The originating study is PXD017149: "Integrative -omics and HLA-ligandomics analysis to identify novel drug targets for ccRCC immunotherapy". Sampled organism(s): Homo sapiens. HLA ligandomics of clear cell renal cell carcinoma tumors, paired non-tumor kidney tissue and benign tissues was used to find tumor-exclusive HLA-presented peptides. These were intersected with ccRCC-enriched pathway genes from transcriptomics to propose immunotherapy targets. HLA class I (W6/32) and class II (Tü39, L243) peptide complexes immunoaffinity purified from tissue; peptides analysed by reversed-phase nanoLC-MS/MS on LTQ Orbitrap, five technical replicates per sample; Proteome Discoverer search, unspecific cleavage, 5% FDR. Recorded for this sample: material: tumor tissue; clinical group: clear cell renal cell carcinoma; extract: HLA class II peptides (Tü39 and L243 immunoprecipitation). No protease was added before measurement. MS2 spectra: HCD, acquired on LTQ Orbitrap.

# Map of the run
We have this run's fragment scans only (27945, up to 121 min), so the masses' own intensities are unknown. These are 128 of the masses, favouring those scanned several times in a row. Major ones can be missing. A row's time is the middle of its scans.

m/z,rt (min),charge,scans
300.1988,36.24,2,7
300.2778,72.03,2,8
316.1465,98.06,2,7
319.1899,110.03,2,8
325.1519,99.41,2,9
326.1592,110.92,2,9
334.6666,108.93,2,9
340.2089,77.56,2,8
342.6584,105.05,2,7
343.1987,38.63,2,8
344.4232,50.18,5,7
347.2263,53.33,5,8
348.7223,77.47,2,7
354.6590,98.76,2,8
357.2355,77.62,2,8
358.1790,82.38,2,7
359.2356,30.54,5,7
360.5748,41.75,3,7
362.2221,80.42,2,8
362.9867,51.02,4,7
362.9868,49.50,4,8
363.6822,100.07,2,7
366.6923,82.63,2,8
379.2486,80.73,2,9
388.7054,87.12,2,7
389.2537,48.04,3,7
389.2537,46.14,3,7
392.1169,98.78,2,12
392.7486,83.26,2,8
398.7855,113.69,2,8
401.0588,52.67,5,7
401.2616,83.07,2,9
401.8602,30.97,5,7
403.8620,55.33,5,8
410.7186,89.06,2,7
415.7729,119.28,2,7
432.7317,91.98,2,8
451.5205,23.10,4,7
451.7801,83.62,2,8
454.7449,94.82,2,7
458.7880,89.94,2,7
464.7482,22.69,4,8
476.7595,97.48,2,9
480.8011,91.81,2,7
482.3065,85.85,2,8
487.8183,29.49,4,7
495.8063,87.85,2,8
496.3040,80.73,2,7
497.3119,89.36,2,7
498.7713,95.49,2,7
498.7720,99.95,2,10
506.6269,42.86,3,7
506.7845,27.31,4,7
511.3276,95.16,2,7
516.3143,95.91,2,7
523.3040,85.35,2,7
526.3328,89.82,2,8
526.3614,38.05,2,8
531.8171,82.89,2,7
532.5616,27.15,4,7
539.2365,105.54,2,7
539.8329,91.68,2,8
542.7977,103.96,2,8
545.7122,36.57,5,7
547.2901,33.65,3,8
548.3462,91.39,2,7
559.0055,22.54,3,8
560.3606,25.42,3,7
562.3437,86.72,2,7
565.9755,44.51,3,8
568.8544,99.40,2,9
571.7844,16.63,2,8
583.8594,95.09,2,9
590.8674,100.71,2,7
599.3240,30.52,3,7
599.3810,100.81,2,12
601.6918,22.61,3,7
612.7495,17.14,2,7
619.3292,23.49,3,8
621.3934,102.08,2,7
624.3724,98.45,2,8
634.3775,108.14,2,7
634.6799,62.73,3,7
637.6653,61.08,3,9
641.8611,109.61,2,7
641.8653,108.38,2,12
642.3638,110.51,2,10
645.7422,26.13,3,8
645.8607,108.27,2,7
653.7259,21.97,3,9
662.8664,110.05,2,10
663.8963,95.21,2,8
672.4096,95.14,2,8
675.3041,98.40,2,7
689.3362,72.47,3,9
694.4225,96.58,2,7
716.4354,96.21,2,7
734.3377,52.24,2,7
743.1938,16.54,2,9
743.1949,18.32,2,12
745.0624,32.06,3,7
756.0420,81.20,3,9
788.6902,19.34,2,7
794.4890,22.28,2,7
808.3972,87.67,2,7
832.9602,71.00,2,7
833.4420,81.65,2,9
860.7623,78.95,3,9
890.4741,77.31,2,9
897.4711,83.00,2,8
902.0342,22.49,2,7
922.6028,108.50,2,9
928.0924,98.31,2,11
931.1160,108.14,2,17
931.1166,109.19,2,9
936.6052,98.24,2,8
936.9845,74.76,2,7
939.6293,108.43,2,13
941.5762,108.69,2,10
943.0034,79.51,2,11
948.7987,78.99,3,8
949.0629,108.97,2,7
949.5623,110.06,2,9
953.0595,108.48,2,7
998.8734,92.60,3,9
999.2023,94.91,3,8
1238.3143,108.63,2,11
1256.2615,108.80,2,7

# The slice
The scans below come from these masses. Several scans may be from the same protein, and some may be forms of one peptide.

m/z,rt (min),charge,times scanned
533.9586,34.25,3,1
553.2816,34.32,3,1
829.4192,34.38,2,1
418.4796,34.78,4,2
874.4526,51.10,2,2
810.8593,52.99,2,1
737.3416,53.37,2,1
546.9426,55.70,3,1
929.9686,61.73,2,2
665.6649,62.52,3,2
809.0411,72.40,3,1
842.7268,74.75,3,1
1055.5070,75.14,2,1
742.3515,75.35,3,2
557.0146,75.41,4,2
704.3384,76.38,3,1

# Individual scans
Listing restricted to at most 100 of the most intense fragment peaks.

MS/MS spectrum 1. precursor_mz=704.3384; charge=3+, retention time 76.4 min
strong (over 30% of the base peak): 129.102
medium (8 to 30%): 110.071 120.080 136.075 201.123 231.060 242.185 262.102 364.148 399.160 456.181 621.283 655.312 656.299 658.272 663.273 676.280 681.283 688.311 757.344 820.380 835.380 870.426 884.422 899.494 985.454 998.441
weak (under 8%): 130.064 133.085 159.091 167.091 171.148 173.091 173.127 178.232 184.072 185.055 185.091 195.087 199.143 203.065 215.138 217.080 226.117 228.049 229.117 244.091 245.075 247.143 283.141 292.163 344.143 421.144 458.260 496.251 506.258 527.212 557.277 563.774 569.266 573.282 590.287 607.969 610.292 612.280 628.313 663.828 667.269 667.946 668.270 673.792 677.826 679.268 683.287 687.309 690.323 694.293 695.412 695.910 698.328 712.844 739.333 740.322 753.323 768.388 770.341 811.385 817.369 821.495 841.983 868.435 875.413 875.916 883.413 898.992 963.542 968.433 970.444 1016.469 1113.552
Identified fragments: y2 +NE 262.102; y3 +H 399.160; y4 +G 456.181; y5 +L 569.266; y6 +S 656.299; y7 +T 757.344; y8 +L 870.426; y9 +D 985.454; y10 +K 1113.552; y10^2+ 557.277; y14^2+ 820.380; y15^2+ +K 884.422; b2 +DD 231.060; b3 +L 344.143; b5 +KT 573.282; b6 +D 688.311; b7 +F 835.380; b8 +Y 998.441; b9^2+ +K 563.774; b10^2+ +D 621.283; b11^2+ +L 677.826; y2-H2O 244.091; y2-NH3 245.075; y7-H2O 739.333; y7-NH3 740.322; y9-NH3 968.433; y15-H2O^2+ 875.413; y15-NH3^2+ 875.916; b7-H2O 817.369; b10-H2O^2+ 612.280; a2 203.065; a8 970.444; p-H2O^3+ 698.328; int(GH-CO) 167.091; int(SL-CO) 173.127; int(GH) 195.087; int(SL) 201.123; int(LT) 215.138; int(TD) 217.080; int(DL) 229.117; int(LK) 242.185; int(YK) 292.163; int(TDF) 364.148; int(DLKT) 458.260; int(TDFY) 527.212; H immonium 110.071; F immonium 120.080; Y immonium 136.075
Ranking:
  DDLKTDFYKDLTSLGHNE	99%
Protein: Complement component C6 (C6, P13671)

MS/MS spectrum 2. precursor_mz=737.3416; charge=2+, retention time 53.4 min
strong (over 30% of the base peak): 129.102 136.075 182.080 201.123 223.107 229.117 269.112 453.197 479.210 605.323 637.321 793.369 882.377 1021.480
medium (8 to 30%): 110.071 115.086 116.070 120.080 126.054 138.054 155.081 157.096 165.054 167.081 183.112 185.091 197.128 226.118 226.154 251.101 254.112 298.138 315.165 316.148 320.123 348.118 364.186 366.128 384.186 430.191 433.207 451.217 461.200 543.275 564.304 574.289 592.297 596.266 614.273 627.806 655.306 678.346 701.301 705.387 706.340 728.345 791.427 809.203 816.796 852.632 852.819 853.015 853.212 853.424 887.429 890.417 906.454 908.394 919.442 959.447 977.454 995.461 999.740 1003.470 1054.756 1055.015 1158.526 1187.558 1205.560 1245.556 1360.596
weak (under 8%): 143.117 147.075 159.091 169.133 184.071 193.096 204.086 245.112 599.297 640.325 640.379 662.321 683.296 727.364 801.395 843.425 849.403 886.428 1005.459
Identified fragments: y1 +Y 182.080; y2 +S 269.112; y4 +PS 453.197; y8 882.377; y9 +I 995.461; y10 +Y 1158.526; y11 +S 1245.556; y12 +D 1360.596; b2 +ID 229.117; b3 +S 316.148; b4 +Y 479.210; b5 +I 592.297; b7 +KA 791.427; b8 +D 906.454; b9 +D 1021.480; b11 +PS 1205.560; y2-H2O 251.101; y9-H2O 977.454; y11-H2O^2+ 614.273; b3-H2O 298.138; b4-H2O 461.200; b5-H2O 574.289; b9-H2O 1003.470; b11-H2O 1187.558; a2 201.123; a4 451.217; a5 564.304; int(PS-CO) 157.096; int(PS-H2O) 167.081; int(PS) 185.091; int(KAD) 315.165; int(DSY-H2O) 348.118; int(SYI) 364.186; int(DSY) 366.128; int(KADD) 430.191; Y immonium 136.075
Ranking:
  IDSYIKADDPSSY	99%
Protein: Clathrin heavy chain 1 (CLTC, Q00610)

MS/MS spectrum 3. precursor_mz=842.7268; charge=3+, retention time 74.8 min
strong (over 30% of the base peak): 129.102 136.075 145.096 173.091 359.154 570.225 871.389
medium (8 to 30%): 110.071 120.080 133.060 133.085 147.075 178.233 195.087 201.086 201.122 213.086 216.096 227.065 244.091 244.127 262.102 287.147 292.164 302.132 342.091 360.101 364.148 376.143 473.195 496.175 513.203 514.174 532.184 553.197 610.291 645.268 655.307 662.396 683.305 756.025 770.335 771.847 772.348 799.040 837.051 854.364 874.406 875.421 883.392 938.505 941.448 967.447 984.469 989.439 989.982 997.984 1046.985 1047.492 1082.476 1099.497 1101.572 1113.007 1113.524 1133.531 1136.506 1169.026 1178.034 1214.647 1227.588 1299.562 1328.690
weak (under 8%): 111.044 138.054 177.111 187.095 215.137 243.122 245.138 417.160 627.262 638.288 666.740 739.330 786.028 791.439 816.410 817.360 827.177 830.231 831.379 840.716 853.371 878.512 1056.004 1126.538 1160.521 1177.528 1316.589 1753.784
Identified fragments: y1 +N 133.060; y2 +E 262.102; y3 +N 376.143; y4 +H 513.203; y5 +G 570.225; y6 +L 683.305; y7 +S 770.335; y8 +T 871.389; y9 +L 984.469; y10 +D 1099.497; y11 +K 1227.588; y15 1753.784; y16^2+ +K 941.448; y17^2+ +L 997.984; y19^2+ +DD 1113.007; y20^2+ +E 1177.528; b2 +TA 173.091; b3 +E 302.132; b4 +D 417.160; b5 +D 532.184; b6 +L 645.268; b8 +KT 874.406; b9 +D 989.439; b10 +F 1136.506; b11 +Y 1299.562; b13^2+ +KD 771.847; y2-H2O 244.091; y4-NH3 496.175; y5-NH3 553.197; y8-H2O 853.371; y8-NH3 854.364; y9-NH3 967.447; y10-NH3 1082.476; y18-NH3^2+ 1046.985; y20-NH3^2+ 1169.026; b5-H2O 514.174; b6-H2O 627.262; a2 145.096; p-NH3^3+ 837.051; int(GH) 195.087; int(AE) 201.086; int(SL) 201.122; int(LT) 215.137; int(KD) 244.127; int(YK) 292.164; int(EDD-H2O) 342.091; int(EDD) 360.101; int(TDF) 364.148; H immonium 110.071; F immonium 120.080; Y immonium 136.075; b13^2+ M+1 772.348; y18-NH3^2+ M+1 1047.492; y20^2+ M+1 1178.034
Ranking:
  TAEDDLKTDFYKDLTSLGHNEN	99%
Protein: Complement component C6 (C6, P13671)

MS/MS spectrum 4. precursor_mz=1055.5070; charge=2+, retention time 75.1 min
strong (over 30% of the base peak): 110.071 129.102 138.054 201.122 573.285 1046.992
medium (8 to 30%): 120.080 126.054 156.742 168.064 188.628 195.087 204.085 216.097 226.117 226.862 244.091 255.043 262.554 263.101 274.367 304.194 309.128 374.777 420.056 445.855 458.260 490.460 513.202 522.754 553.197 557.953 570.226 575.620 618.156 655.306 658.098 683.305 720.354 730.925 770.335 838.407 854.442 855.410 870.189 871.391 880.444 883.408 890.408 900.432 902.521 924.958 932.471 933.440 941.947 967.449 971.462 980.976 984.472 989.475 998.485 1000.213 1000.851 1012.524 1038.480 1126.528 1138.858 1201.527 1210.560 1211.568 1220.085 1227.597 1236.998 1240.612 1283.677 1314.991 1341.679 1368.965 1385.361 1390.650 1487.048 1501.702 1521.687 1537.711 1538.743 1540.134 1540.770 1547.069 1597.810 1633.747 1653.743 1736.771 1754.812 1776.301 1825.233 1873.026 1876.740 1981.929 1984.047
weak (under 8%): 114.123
Relative to scan 3, the neutral mass is about 416.16 Da lighter. Recurring here: scan 3's y4, y5, y6, y7, y8, y9 and y11. Moved by the same mass: that scan's b9 to 573.285 (b5 here), b10 to 720.354 (b6 here), b11 to 883.408 (b7 here).
Identified fragments: y4 513.202; y5 +G 570.226; y6 +L 683.305; y7 +S 770.335; y8 +T 871.391; y9 +L 984.472; y11 +KD 1227.597; y12 +Y 1390.650; y13 +F 1537.711; b4 458.260; b5 +D 573.285; b6 +F 720.354; b7 +Y 883.408; b9 +KD 1126.528; b13 1540.770; b14 +G 1597.810; b16^2+ +HN 924.958; b17^2+ +E 989.475; y2-H2O 244.091; y5-NH3 553.197; y9-NH3 967.449; y11-NH3 1210.560; y15-NH3 1736.771; b17-NH3^2+ 980.976; a2 201.122; p-NH3^2+ 1046.992; int(GHN) 309.128; H immonium 110.071; F immonium 120.080; y11-NH3 M+1 1211.568
Ranking:
  DLKTDFYKDLTSLGHNEN	99%
Protein: Complement component C6 (C6, P13671)

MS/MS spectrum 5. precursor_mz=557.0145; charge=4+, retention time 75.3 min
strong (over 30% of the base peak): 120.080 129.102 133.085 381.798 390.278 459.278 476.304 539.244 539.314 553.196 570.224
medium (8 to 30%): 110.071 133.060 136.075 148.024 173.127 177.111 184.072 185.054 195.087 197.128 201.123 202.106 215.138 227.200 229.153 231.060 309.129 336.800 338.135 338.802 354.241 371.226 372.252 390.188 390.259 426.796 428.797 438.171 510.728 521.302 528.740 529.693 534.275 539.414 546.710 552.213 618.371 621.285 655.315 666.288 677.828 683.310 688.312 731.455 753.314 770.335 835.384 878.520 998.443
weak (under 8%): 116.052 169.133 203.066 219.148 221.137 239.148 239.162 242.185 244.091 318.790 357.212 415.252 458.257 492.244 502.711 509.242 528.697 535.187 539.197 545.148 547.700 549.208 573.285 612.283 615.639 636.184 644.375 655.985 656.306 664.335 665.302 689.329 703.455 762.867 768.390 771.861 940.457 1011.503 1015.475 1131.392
Relative to scan 1, the neutral mass is about 114.04 Da heavier. Recurring here: scan 1's b2, b5, b6, b7, b8, b10^2+ and b11^2+. Shifted by that mass: scan 1's y4 to 570.224 (y5 here), y5 to 683.310 (y6 here), y6 to 770.335 (y7 here).
Identified fragments: y1 +N 133.060; y5 570.224; y6 +L 683.310; y7 +S 770.335; b2 +DD 231.060; b5 +LKT 573.285; b6 +D 688.312; b7 +F 835.384; b8 +Y 998.443; b10^2+ +KD 621.285; b11^2+ +L 677.828; b13^2+ +TS 771.861; b17^3+ 655.315; y2-H2O 244.091; y5-H2O 552.213; y5-NH3 553.196; y6-H2O 665.302; y6-NH3 666.288; y7-NH3 753.314; b10-H2O^2+ 612.283; b13-H2O^2+ 762.867; a2 203.066; int(GHN) 309.129; int(DLK) 357.212; int(LTSL) 415.252; int(GHNE) 438.171; int(DLKT) 458.257; int(KTDF) 492.244; H immonium 110.071; F immonium 120.080; Y immonium 136.075
Ranking:
  DDLKTDFYKDLTSLGHNEN	99%
Protein: Complement component C6 (C6, P13671)

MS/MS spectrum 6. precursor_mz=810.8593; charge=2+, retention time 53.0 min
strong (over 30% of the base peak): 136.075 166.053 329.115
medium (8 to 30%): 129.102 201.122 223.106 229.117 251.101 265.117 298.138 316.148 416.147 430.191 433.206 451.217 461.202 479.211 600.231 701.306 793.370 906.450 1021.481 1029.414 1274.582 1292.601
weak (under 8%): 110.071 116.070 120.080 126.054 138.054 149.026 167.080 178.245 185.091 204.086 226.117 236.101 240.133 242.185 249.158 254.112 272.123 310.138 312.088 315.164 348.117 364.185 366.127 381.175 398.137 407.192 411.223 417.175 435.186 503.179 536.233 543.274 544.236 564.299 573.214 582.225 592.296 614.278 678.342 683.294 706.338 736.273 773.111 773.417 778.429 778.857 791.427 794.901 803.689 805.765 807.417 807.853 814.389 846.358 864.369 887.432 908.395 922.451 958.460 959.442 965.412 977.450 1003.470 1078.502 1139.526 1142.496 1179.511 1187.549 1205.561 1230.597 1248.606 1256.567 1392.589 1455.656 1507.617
Compared with scan 2, this peptide measures about 147.04 Da heavier. The peaks in common include that scan's b2, b3, b4, b5, b7, b8, b9 and b11. Shifted by that mass: scan 2's y1 to 329.115 (y2 here), y2 to 416.147 (y3 here), y4 to 600.231 (y5 here), y8 to 1029.414 (y9 here), y9 to 1142.496 (y10 here).
Identified fragments: y1 +M[Oxidation] 166.053; y2 +Y 329.115; y3 +S 416.147; y4 +S 503.179; y5 +P 600.231; y9 1029.414; y10 +I 1142.496; y12 +SY 1392.589; y13 +D 1507.617; b2 +ID 229.117; b3 +S 316.148; b4 +Y 479.211; b5 +I 592.296; b7 +KA 791.427; b8 +D 906.450; b9 +D 1021.481; b11 +PS 1205.561; b12 +S 1292.601; b13 +Y 1455.656; y2-CH4SO 265.117; y3-H2O 398.137; y5-CH4SO 536.233; y5-H2O 582.225; y9-CH4SO 965.412; y10-CH4SO 1078.502; b3-H2O 298.138; b4-H2O 461.202; b7-H2O 773.417; b9-H2O 1003.470; b11-H2O 1187.549; b12-H2O 1274.582; a2 201.122; a4 451.217; a5 564.299; p-CH4SO^2+ 778.857; int(PS-H2O) 167.080; int(PS) 185.091; int(SY-CO) 223.106; int(IK) 242.185; int(SY) 251.101; int(PSS-H2O) 254.112; int(PSS) 272.123; int(KAD) 315.164; int(DSY-H2O) 348.117; int(SYI) 364.185; int(DSY) 366.127; int(KADD) 430.191; int(PSSY) 435.186; Y immonium 136.075
Ranking:
  IDSYIKADDPSSYM[Oxidation]	99%
Protein: Clathrin heavy chain 1 (CLTC, Q00610)

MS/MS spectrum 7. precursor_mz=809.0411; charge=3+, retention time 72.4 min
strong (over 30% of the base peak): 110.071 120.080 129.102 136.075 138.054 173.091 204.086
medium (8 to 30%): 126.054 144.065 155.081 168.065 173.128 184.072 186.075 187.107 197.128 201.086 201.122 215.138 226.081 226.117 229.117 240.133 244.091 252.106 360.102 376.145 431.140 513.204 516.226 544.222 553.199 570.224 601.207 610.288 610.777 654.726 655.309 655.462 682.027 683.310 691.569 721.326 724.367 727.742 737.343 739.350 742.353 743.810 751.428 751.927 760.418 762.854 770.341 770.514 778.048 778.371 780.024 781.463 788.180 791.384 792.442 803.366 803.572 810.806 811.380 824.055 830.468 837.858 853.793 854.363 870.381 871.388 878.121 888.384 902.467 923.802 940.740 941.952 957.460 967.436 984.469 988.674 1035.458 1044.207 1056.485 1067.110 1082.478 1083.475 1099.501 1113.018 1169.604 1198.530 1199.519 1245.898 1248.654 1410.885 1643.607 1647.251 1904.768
Relative to scan 3, the neutral mass is about 101.06 Da lighter. The peaks in common include scan 3's y4, y5, y6, y7, y8, y9, y10 and y19^2+. Shifted by that mass, divided by the ion's charge: scan 3's b6 to 544.222 (b5 here), b9 to 888.384 (b8 here), b10 to 1035.458 (b9 here), b11 to 1198.530 (b10 here), b13^2+ to 721.326 (b12^2+ here).
Identified fragments: y3 +NEN 376.145; y4 +H 513.204; y5 +G 570.224; y6 +L 683.310; y7 +S 770.341; y8 +T 871.388; y9 +L 984.469; y10 +D 1099.501; y19^2+ 1113.018; y19^3+ 742.353; b2 +AE 201.086; b4 +DD 431.140; b5 +L 544.222; b8 +KTD 888.384; b9 +F 1035.458; b10 +Y 1198.530; b12^2+ +KD 721.326; y2-H2O 244.091; y5-NH3 553.199; y8-NH3 854.363; y9-NH3 967.436; y10-NH3 1082.478; b8-H2O 870.381; a2 173.091; a5 516.226; p-NH3^3+ 803.366; int(EDD) 360.102; H immonium 110.071; F immonium 120.080; Y immonium 136.075; y10-NH3 M+1 1083.475
Ranking:
  AEDDLKTDFYKDLTSLGHNEN	99%
Protein: Complement component C6 (C6, P13671)

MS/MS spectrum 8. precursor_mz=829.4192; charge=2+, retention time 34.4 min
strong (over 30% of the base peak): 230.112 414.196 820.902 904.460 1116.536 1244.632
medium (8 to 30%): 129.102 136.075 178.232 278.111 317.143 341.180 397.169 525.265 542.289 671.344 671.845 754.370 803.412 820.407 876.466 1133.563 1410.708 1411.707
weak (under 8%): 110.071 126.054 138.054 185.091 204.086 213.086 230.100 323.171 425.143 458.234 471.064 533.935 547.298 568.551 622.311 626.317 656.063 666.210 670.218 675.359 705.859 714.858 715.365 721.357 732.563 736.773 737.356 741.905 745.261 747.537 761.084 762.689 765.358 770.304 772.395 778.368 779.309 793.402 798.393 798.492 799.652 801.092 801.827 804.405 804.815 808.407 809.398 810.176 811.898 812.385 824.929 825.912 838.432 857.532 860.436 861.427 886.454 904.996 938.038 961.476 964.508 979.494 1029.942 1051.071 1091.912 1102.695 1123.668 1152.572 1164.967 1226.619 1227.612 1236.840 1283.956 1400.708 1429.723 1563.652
Identified fragments: y2 +PN 230.112; y3 +S 317.143; y4 +P 414.196; y5 +K 542.289; y7 +PD 754.370; b2 +YN 278.111; b4 +IR 547.298; b5 +Q 675.359; b6 +Q 803.412; b7 +T 904.460; b9 +PD 1116.536; b10 +K 1244.632; b11^2+ +P 671.344; b12^2+ +S 714.858; y2-NH3 213.086; y4-NH3 397.169; y5-NH3 525.265; b7-H2O 886.454; b10-H2O 1226.619; b10-NH3 1227.612; b12-H2O 1410.708; b12-H2O^2+ 705.859; a7 876.466; p-H2O^2+ 820.407; p-NH3^2+ 820.902; int(PS) 185.091; int(PDK) 341.180; Y immonium 136.075; b11^2+ M+1 671.845; b12^2+ M+1 715.365; b12-H2O M+1 1411.707
Ranking:
  YNIRQQTPDKPSPN	99%
Protein: Cadherin-13 (CDH13, P55290)

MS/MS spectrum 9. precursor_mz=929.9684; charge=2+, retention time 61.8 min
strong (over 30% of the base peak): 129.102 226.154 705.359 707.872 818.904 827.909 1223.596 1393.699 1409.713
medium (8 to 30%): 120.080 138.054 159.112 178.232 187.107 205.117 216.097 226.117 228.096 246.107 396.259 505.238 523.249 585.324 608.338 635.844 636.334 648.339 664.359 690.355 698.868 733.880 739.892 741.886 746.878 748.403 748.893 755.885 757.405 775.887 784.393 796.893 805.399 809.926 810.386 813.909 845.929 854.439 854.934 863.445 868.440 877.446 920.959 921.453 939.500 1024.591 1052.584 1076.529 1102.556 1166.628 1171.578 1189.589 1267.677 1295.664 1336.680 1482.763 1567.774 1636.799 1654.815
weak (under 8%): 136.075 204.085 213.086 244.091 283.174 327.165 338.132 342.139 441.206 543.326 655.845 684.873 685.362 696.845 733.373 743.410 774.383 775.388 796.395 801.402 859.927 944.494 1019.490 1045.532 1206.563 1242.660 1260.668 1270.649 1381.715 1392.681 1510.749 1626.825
Identified fragments: y2 +VS 205.117; y10 1076.529; y11 +F 1223.596; y12 +I 1336.680; y13 +G 1393.699; y15^2+ +PK 809.926; b3 +[Gln->pyro-Glu]-QEP 338.132; b5 +KG 523.249; b6 +I 636.334; b8 +FR 939.500; b9 +I 1052.584; b10 +N 1166.628; b11 +E 1295.664; b11^2+ 648.339; b12 +N 1409.713; b12^2+ 705.359; b13 +T 1510.749; b13^2+ 755.885; b14 +G 1567.774; b14^2+ 784.393; b15 +S 1654.815; b15^2+ 827.909; b16^2+ +V 877.446; y2-H2O 187.107; y11-NH3 1206.563; b5-H2O 505.238; b12-NH3 1392.681; b12-NH3^2+ 696.845; b13-H2O^2+ 746.878; b14-H2O^2+ 775.388; b14-NH3^2+ 775.887; b15-H2O 1636.799; b15-H2O^2+ 818.904; b16-H2O^2+ 868.440; a2 213.086; a6 608.338; a9 1024.591; a11 1267.677; a12 1381.715; a13 1482.763; a15 1626.825; p-H2O^2+ 920.959; p-NH3^2+ 921.453; int(NT) 216.097; int(PK) 226.154; int(TGS-H2O) 228.096; int(NE) 244.091; int(TGS) 246.107; int(PKG) 283.174; int(PKGI) 396.259; int(PKGIF) 543.326; F immonium 120.080
Ranking:
  [Gln->pyro-Glu]-QEPKGIFRINENTGSVS	99%
Protein: Cadherin-13 (CDH13, P55290)

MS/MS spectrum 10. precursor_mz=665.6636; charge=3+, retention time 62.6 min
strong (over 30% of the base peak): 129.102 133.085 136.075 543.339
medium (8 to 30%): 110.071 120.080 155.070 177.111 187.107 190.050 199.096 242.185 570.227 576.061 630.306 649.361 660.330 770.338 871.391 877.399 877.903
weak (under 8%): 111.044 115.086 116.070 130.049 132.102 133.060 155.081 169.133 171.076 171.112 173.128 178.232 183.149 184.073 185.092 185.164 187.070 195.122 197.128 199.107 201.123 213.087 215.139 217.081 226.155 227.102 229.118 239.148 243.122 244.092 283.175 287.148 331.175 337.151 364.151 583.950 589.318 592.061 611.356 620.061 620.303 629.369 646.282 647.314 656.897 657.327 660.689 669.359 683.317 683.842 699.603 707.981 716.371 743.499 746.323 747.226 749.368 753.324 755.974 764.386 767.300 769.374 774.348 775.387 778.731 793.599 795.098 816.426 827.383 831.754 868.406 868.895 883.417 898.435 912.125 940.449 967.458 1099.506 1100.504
Compared with scan 4, this peptide measures about 115.03 Da lighter. The peaks in common include that scan's y5, y6, y7 and y8.
Identified fragments: y1 +N 133.060; y5 570.227; y6 +L 683.317; y7 +S 770.338; y8 +T 871.391; y10 +DL 1099.506; y13^2+ +FYK 769.374; y15^2+ +TD 877.399; b2 +LK 242.185; y2-H2O 244.092; y7-NH3 753.324; y9-NH3 967.458; y15-H2O^2+ 868.406; y15-NH3^2+ 868.895; int(TDF) 364.151; H immonium 110.071; F immonium 120.080; Y immonium 136.075; y15^2+ M+1 877.903; y10 M+1 1100.504
Ranking:
  LKTDFYKDLTSLGHNEN	99%
Protein: Complement component C6 (C6, P13671)

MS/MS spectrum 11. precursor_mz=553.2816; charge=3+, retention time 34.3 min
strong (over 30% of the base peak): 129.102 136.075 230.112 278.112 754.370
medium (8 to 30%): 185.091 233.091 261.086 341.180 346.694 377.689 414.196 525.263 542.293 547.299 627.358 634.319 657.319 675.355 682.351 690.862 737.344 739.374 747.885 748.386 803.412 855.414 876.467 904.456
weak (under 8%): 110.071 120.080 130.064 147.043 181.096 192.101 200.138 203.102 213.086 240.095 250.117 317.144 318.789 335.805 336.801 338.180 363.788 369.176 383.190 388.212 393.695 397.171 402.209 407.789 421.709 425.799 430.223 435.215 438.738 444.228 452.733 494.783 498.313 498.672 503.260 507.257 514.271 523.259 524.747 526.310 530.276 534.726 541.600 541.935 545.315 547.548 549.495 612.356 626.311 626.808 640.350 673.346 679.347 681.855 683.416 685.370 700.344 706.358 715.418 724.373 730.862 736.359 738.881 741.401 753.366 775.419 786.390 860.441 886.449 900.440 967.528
The same neutral mass as scan 8, in a different charge state and at about the same time. The peaks in common include scan 8's b5, b6, b7, y2, y3, y4, y5 and y7.
Identified fragments: y2 +PN 230.112; y3 +S 317.144; y4 +P 414.196; y5 +K 542.293; y6 +D 657.319; y7 +P 754.370; y7^2+ 377.689; y8 +T 855.414; y11^2+ +RQQ 634.319; y12^2+ +I 690.862; y13^2+ +N 747.885; b2 +YN 278.112; b4 +IR 547.299; b5 +Q 675.355; b5^2+ 338.180; b6 +Q 803.412; b6^2+ 402.209; b7 +T 904.456; b7^2+ 452.733; y2-NH3 213.086; y4-NH3 397.171; y5-NH3 525.263; y7-H2O 736.359; y7-NH3 737.344; y7-NH3^2+ 369.176; y12-H2O^2+ 681.855; y12-NH3^2+ 682.351; y13-H2O^2+ 738.881; y13-NH3^2+ 739.374; b2-NH3 261.086; b4-NH3 530.276; b6-NH3 786.390; b6-NH3^2+ 393.695; b7-H2O 886.449; a2 250.117; a6 775.419; a7 876.467; int(PS) 185.091; int(PDK) 341.180; int(RQQT) 514.271; int(IRQQ) 526.310; Y immonium 136.075; y13^2+ M+1 748.386
Ranking:
  YNIRQQTPDKPSPN	99%
Protein: Cadherin-13 (CDH13, P55290)

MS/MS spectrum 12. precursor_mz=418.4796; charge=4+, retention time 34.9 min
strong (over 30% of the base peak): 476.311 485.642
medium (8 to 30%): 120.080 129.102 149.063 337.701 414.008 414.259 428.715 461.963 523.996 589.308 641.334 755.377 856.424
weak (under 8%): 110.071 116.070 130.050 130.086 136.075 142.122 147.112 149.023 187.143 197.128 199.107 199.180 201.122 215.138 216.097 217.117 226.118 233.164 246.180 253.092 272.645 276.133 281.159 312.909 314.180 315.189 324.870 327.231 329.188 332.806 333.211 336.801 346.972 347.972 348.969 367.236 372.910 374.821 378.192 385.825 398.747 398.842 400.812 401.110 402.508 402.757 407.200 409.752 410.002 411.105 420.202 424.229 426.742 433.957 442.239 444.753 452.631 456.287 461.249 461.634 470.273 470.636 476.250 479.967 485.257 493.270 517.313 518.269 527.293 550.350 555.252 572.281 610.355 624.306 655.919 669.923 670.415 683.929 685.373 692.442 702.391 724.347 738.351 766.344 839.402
Identified fragments: y1 +K 147.112; y2 +V 246.180; y3 +S 333.211; y4 +H 470.273; y5 +G 527.293; y6 +N 641.334; y7 +N 755.377; y7^2+ 378.192; y8 +T 856.424; y8^2+ 428.715; y9^2+ +L 485.257; b3 +ANK 314.180; b4 +Q 442.239; b5 +F 589.308; b6 +L 702.391; y1-H2O 129.102; y1-NH3 130.086; y6-NH3 624.306; y7-NH3 738.351; y8-NH3 839.402; y8-NH3^2+ 420.202; y9-H2O^2+ 476.250; b4-H2O 424.229; b5-NH3 572.281; int(KQFL) 517.313; int(NKQF) 518.269; H immonium 110.071; F immonium 120.080
Ranking:
  ANKQFLLTNNGHSVK	99%
Protein: Carbonic anhydrase 12 (CA12, O43570)

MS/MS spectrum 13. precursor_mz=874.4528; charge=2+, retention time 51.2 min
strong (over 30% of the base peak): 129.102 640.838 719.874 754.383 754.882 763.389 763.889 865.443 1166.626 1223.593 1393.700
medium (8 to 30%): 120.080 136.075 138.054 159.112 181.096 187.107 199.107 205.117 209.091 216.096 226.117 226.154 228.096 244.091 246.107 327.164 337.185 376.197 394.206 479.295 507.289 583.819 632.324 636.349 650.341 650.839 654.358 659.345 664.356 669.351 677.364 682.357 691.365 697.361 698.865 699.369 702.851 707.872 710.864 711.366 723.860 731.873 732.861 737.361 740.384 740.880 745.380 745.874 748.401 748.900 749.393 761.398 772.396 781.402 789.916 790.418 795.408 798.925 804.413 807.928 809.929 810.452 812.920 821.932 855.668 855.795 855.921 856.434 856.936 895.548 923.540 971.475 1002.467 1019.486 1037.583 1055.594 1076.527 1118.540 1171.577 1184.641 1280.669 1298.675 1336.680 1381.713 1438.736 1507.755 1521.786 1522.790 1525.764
Relative to scan 9, the neutral mass is about 111.03 Da lighter. Shared peaks include that scan's y2, y10, y11, y12, y13 and y15^2+. Moved by the same mass, divided by the ion's charge: scan 9's b10 to 1055.594 (b9 here), b11 to 1184.641 (b10 here), b12 to 1298.675 (b11 here), b15^2+ to 772.396 (b14^2+ here), b16^2+ to 821.932 (b15^2+ here).
Identified fragments: y2 +VS 205.117; y10 1076.527; y11 +F 1223.593; y12 +I 1336.680; y13 +G 1393.700; y13^2+ 697.361; y14 +K 1521.786; y14^2+ 761.398; y15^2+ +P 809.929; b9 1055.594; b10 +E 1184.641; b11 +N 1298.675; b14^2+ +TGS 772.396; b15^2+ +V 821.932; y2-H2O 187.107; b2-H2O 209.091; b3-H2O 337.185; b4-H2O 394.206; b5-H2O 507.289; b6-H2O 654.358; b7-H2O 810.452; b8-H2O 923.540; b9-H2O 1037.583; b10-H2O 1166.626; b10-H2O^2+ 583.819; b11-H2O 1280.669; b11-H2O^2+ 640.838; b12-H2O 1381.713; b12-H2O^2+ 691.365; b13-H2O 1438.736; b13-H2O^2+ 719.874; b14-H2O 1525.764; b14-H2O^2+ 763.389; b14-NH3^2+ 763.889; b15-H2O^2+ 812.920; a2 199.107; p-H2O^2+ 865.443; int(NT) 216.096; int(PK) 226.154; int(TGS-H2O) 228.096; int(NE) 244.091; int(TGS) 246.107; F immonium 120.080; y14 M+1 1522.790
Ranking:
  EPKGIFRINENTGSVS	99%
Protein: Cadherin-13 (CDH13, P55290)

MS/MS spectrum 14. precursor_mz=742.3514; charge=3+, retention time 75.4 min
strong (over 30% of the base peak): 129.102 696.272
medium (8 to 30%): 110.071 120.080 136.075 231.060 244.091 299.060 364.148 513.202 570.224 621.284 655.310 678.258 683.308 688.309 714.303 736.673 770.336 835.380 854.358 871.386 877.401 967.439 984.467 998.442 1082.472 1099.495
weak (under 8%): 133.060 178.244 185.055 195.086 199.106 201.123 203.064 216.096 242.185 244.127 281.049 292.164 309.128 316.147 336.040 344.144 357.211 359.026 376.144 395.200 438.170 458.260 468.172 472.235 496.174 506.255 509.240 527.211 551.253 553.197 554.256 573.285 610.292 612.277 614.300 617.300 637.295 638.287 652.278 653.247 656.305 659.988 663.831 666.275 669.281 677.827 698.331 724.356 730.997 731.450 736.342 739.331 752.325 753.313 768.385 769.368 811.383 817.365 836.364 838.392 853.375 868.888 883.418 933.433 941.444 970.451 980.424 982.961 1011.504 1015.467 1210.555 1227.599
Same neutral mass as scan 5, at another charge and at about the same time. The peaks in common include that scan's b7, b8, b10^2+, b11^2+, y1, y5, y6 and y7.
Identified fragments: y1 +N 133.060; y3 +NE 376.144; y4 +H 513.202; y5 +G 570.224; y6 +L 683.308; y7 +S 770.336; y8 +T 871.386; y9 +L 984.467; y10 +D 1099.495; y11 +K 1227.599; y11^2+ 614.300; y13^2+ +FY 769.368; y15^2+ +TD 877.401; y16^2+ +K 941.444; b2 +DD 231.060; b3 +L 344.144; b4 +K 472.235; b5 +T 573.285; b6 +D 688.309; b7 +F 835.380; b8 +Y 998.442; b10^2+ +KD 621.284; b11^2+ +L 677.827; y2-H2O 244.091; y4-NH3 496.174; y5-NH3 553.197; y6-NH3 666.275; y7-H2O 752.325; y7-NH3 753.313; y8-H2O 853.375; y8-NH3 854.358; y9-NH3 967.439; y10-NH3 1082.472; y11-NH3 1210.555; y15-NH3^2+ 868.888; b7-H2O 817.365; b8-H2O 980.424; b10-H2O^2+ 612.277; a2 203.064; a3 316.147; a8 970.451; p-H2O^3+ 736.342; p-NH3^3+ 736.673; int(GH) 195.086; int(SL) 201.123; int(LK) 242.185; int(KD) 244.127; int(YK) 292.164; int(GHN) 309.128; int(DLK) 357.211; int(TDF) 364.148; int(SLGH) 395.200; int(GHNE) 438.170; int(DLKT) 458.260; int(TDFY) 527.211; int(DFYK) 554.256; H immonium 110.071; F immonium 120.080; Y immonium 136.075
Ranking:
  DDLKTDFYKDLTSLGHNEN	99%
Protein: Complement component C6 (C6, P13671)

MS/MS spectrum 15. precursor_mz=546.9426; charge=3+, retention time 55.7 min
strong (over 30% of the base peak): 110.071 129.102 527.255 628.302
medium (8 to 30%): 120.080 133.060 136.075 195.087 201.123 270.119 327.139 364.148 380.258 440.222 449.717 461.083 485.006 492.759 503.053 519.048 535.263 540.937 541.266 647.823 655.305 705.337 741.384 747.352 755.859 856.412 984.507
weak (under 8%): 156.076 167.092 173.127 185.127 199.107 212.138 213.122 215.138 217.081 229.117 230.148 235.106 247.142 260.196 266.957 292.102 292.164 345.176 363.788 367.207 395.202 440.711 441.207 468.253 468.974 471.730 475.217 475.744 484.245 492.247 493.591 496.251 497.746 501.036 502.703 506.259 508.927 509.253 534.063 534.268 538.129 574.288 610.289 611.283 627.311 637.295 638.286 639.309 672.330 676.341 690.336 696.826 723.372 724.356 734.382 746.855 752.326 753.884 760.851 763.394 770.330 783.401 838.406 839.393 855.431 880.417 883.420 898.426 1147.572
Identified fragments: y1 +N 133.060; y2 +H 270.119; y3 +G 327.139; y4 +L 440.222; y5 +S 527.255; y6 +T 628.302; y7 +L 741.384; y8 +D 856.412; y9 +K 984.507; y9^2+ 492.759; y10 +Y 1147.572; y10^2+ 574.288; y11^2+ +F 647.823; y12^2+ +D 705.337; y13^2+ +T 755.859; b2 +KT 230.148; b3 +D 345.176; b4 +F 492.247; b5 +Y 655.305; b6 +K 783.401; b7 +D 898.426; b7^2+ 449.717; b8^2+ +L 506.259; b13^2+ 753.884; y6-H2O 610.289; y7-H2O 723.372; y7-NH3 724.356; y8-H2O 838.406; y8-NH3 839.393; y9-NH3^2+ 484.245; y11-NH3^2+ 639.309; y12-NH3^2+ 696.826; y13-H2O^2+ 746.855; y13-NH3^2+ 747.352; b2-H2O 212.138; b2-NH3 213.122; b4-NH3 475.217; b5-H2O 637.295; b5-NH3 638.286; b7-H2O 880.417; b7-H2O^2+ 440.711; b7-NH3^2+ 441.207; b8-NH3^2+ 497.746; b12-H2O^2+ 676.341; a5 627.311; p-H2O^3+ 540.937; p-NH3^3+ 541.266; int(GH-CO) 167.092; int(SL-CO) 173.127; int(GH) 195.087; int(SL) 201.123; int(LT) 215.138; int(TD) 217.081; int(DL) 229.117; int(YK) 292.164; int(TDF) 364.148; int(SLGH) 395.202; H immonium 110.071; F immonium 120.080; Y immonium 136.075
Ranking:
  KTDFYKDLTSLGHN	99%
Protein: Complement component C6 (C6, P13671)

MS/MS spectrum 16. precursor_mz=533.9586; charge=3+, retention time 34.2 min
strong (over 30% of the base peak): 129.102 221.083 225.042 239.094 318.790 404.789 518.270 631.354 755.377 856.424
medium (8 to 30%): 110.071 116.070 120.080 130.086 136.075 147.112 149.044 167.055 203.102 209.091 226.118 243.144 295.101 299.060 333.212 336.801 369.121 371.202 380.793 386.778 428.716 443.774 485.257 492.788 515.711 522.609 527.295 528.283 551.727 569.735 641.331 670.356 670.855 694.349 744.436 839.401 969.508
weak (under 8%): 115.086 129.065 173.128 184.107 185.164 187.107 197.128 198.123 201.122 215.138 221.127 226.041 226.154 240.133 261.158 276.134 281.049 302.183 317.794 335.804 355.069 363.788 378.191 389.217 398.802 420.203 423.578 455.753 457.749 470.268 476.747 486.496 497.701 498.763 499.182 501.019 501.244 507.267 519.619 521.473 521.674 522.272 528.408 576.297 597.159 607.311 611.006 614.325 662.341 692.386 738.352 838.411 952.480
Relative to scan 12, the neutral mass is about 71.04 Da lighter. The peaks in common include that scan's y4, y5, y6, y7, y7^2+, y8, y8^2+ and y9^2+. Moved by the same mass: that scan's b3 to 243.144 (b2 here), b4 to 371.202 (b3 here), b5 to 518.270 (b4 here), b6 to 631.354 (b5 here).
Identified fragments: y1 +K 147.112; y3 +SV 333.212; y4 +H 470.268; y5 +G 527.295; y6 +N 641.331; y7 +N 755.377; y7^2+ 378.191; y8 +T 856.424; y8^2+ 428.716; y9 +L 969.508; y9^2+ 485.257; b2 +NK 243.144; b3 +Q 371.202; b4 +F 518.270; b5 +L 631.354; b6 +L 744.436; y1-H2O 129.102; y1-NH3 130.086; y7-NH3 738.352; y8-H2O 838.411; y8-NH3 839.401; y8-NH3^2+ 420.203; y9-NH3 952.480; y9-NH3^2+ 476.747; y12-H2O^2+ 670.356; y12-NH3^2+ 670.855; b2-NH3 226.118; b4-NH3 501.244; b5-NH3 614.325; p-NH3^3+ 528.283; int(QFL) 389.217; H immonium 110.071; F immonium 120.080
Ranking:
  NKQFLLTNNGHSVK	99%
Protein: Carbonic anhydrase 12 (CA12, O43570)

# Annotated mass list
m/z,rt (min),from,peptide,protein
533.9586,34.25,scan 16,NKQFLLTNNGHSVK,CA12
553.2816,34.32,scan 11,YNIRQQTPDKPSPN,CDH13
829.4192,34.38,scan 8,YNIRQQTPDKPSPN,CDH13
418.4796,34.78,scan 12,ANKQFLLTNNGHSVK,CA12
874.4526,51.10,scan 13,EPKGIFRINENTGSVS,CDH13
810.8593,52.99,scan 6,IDSYIKADDPSSYM[Oxidation],CLTC
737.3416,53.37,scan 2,IDSYIKADDPSSY,CLTC
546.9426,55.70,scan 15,KTDFYKDLTSLGHN,C6
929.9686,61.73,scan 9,[Gln->pyro-Glu]-QEPKGIFRINENTGSVS,CDH13
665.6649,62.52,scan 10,LKTDFYKDLTSLGHNEN,C6
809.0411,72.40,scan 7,AEDDLKTDFYKDLTSLGHNEN,C6
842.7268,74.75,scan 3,TAEDDLKTDFYKDLTSLGHNEN,C6
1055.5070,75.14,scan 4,DLKTDFYKDLTSLGHNEN,C6
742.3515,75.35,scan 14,DDLKTDFYKDLTSLGHNEN,C6
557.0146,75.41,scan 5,DDLKTDFYKDLTSLGHNEN,C6
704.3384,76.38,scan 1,DDLKTDFYKDLTSLGHNE,C6

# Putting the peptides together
- Scans 1, 3, 4, 5, 7, 10, 14 and 15: 7 peptides of Complement component C6 (C6, P13671). These scans cover residues 245-266 of its 934 residues.
- Scans 2 and 6: 2 peptides of Clathrin heavy chain 1 (CLTC, Q00610). These scans cover residues 1125-1138 of its 1675 residues.
- Scans 8, 9, 11 and 13: 3 peptides of Cadherin-13 (CDH13, P55290). These scans cover residues 182-198 and 284-297 of its 713 residues.
- Scans 12 and 16: 2 peptides of Carbonic anhydrase 12 (CA12, O43570). These scans cover residues 83-97 of its 354 residues.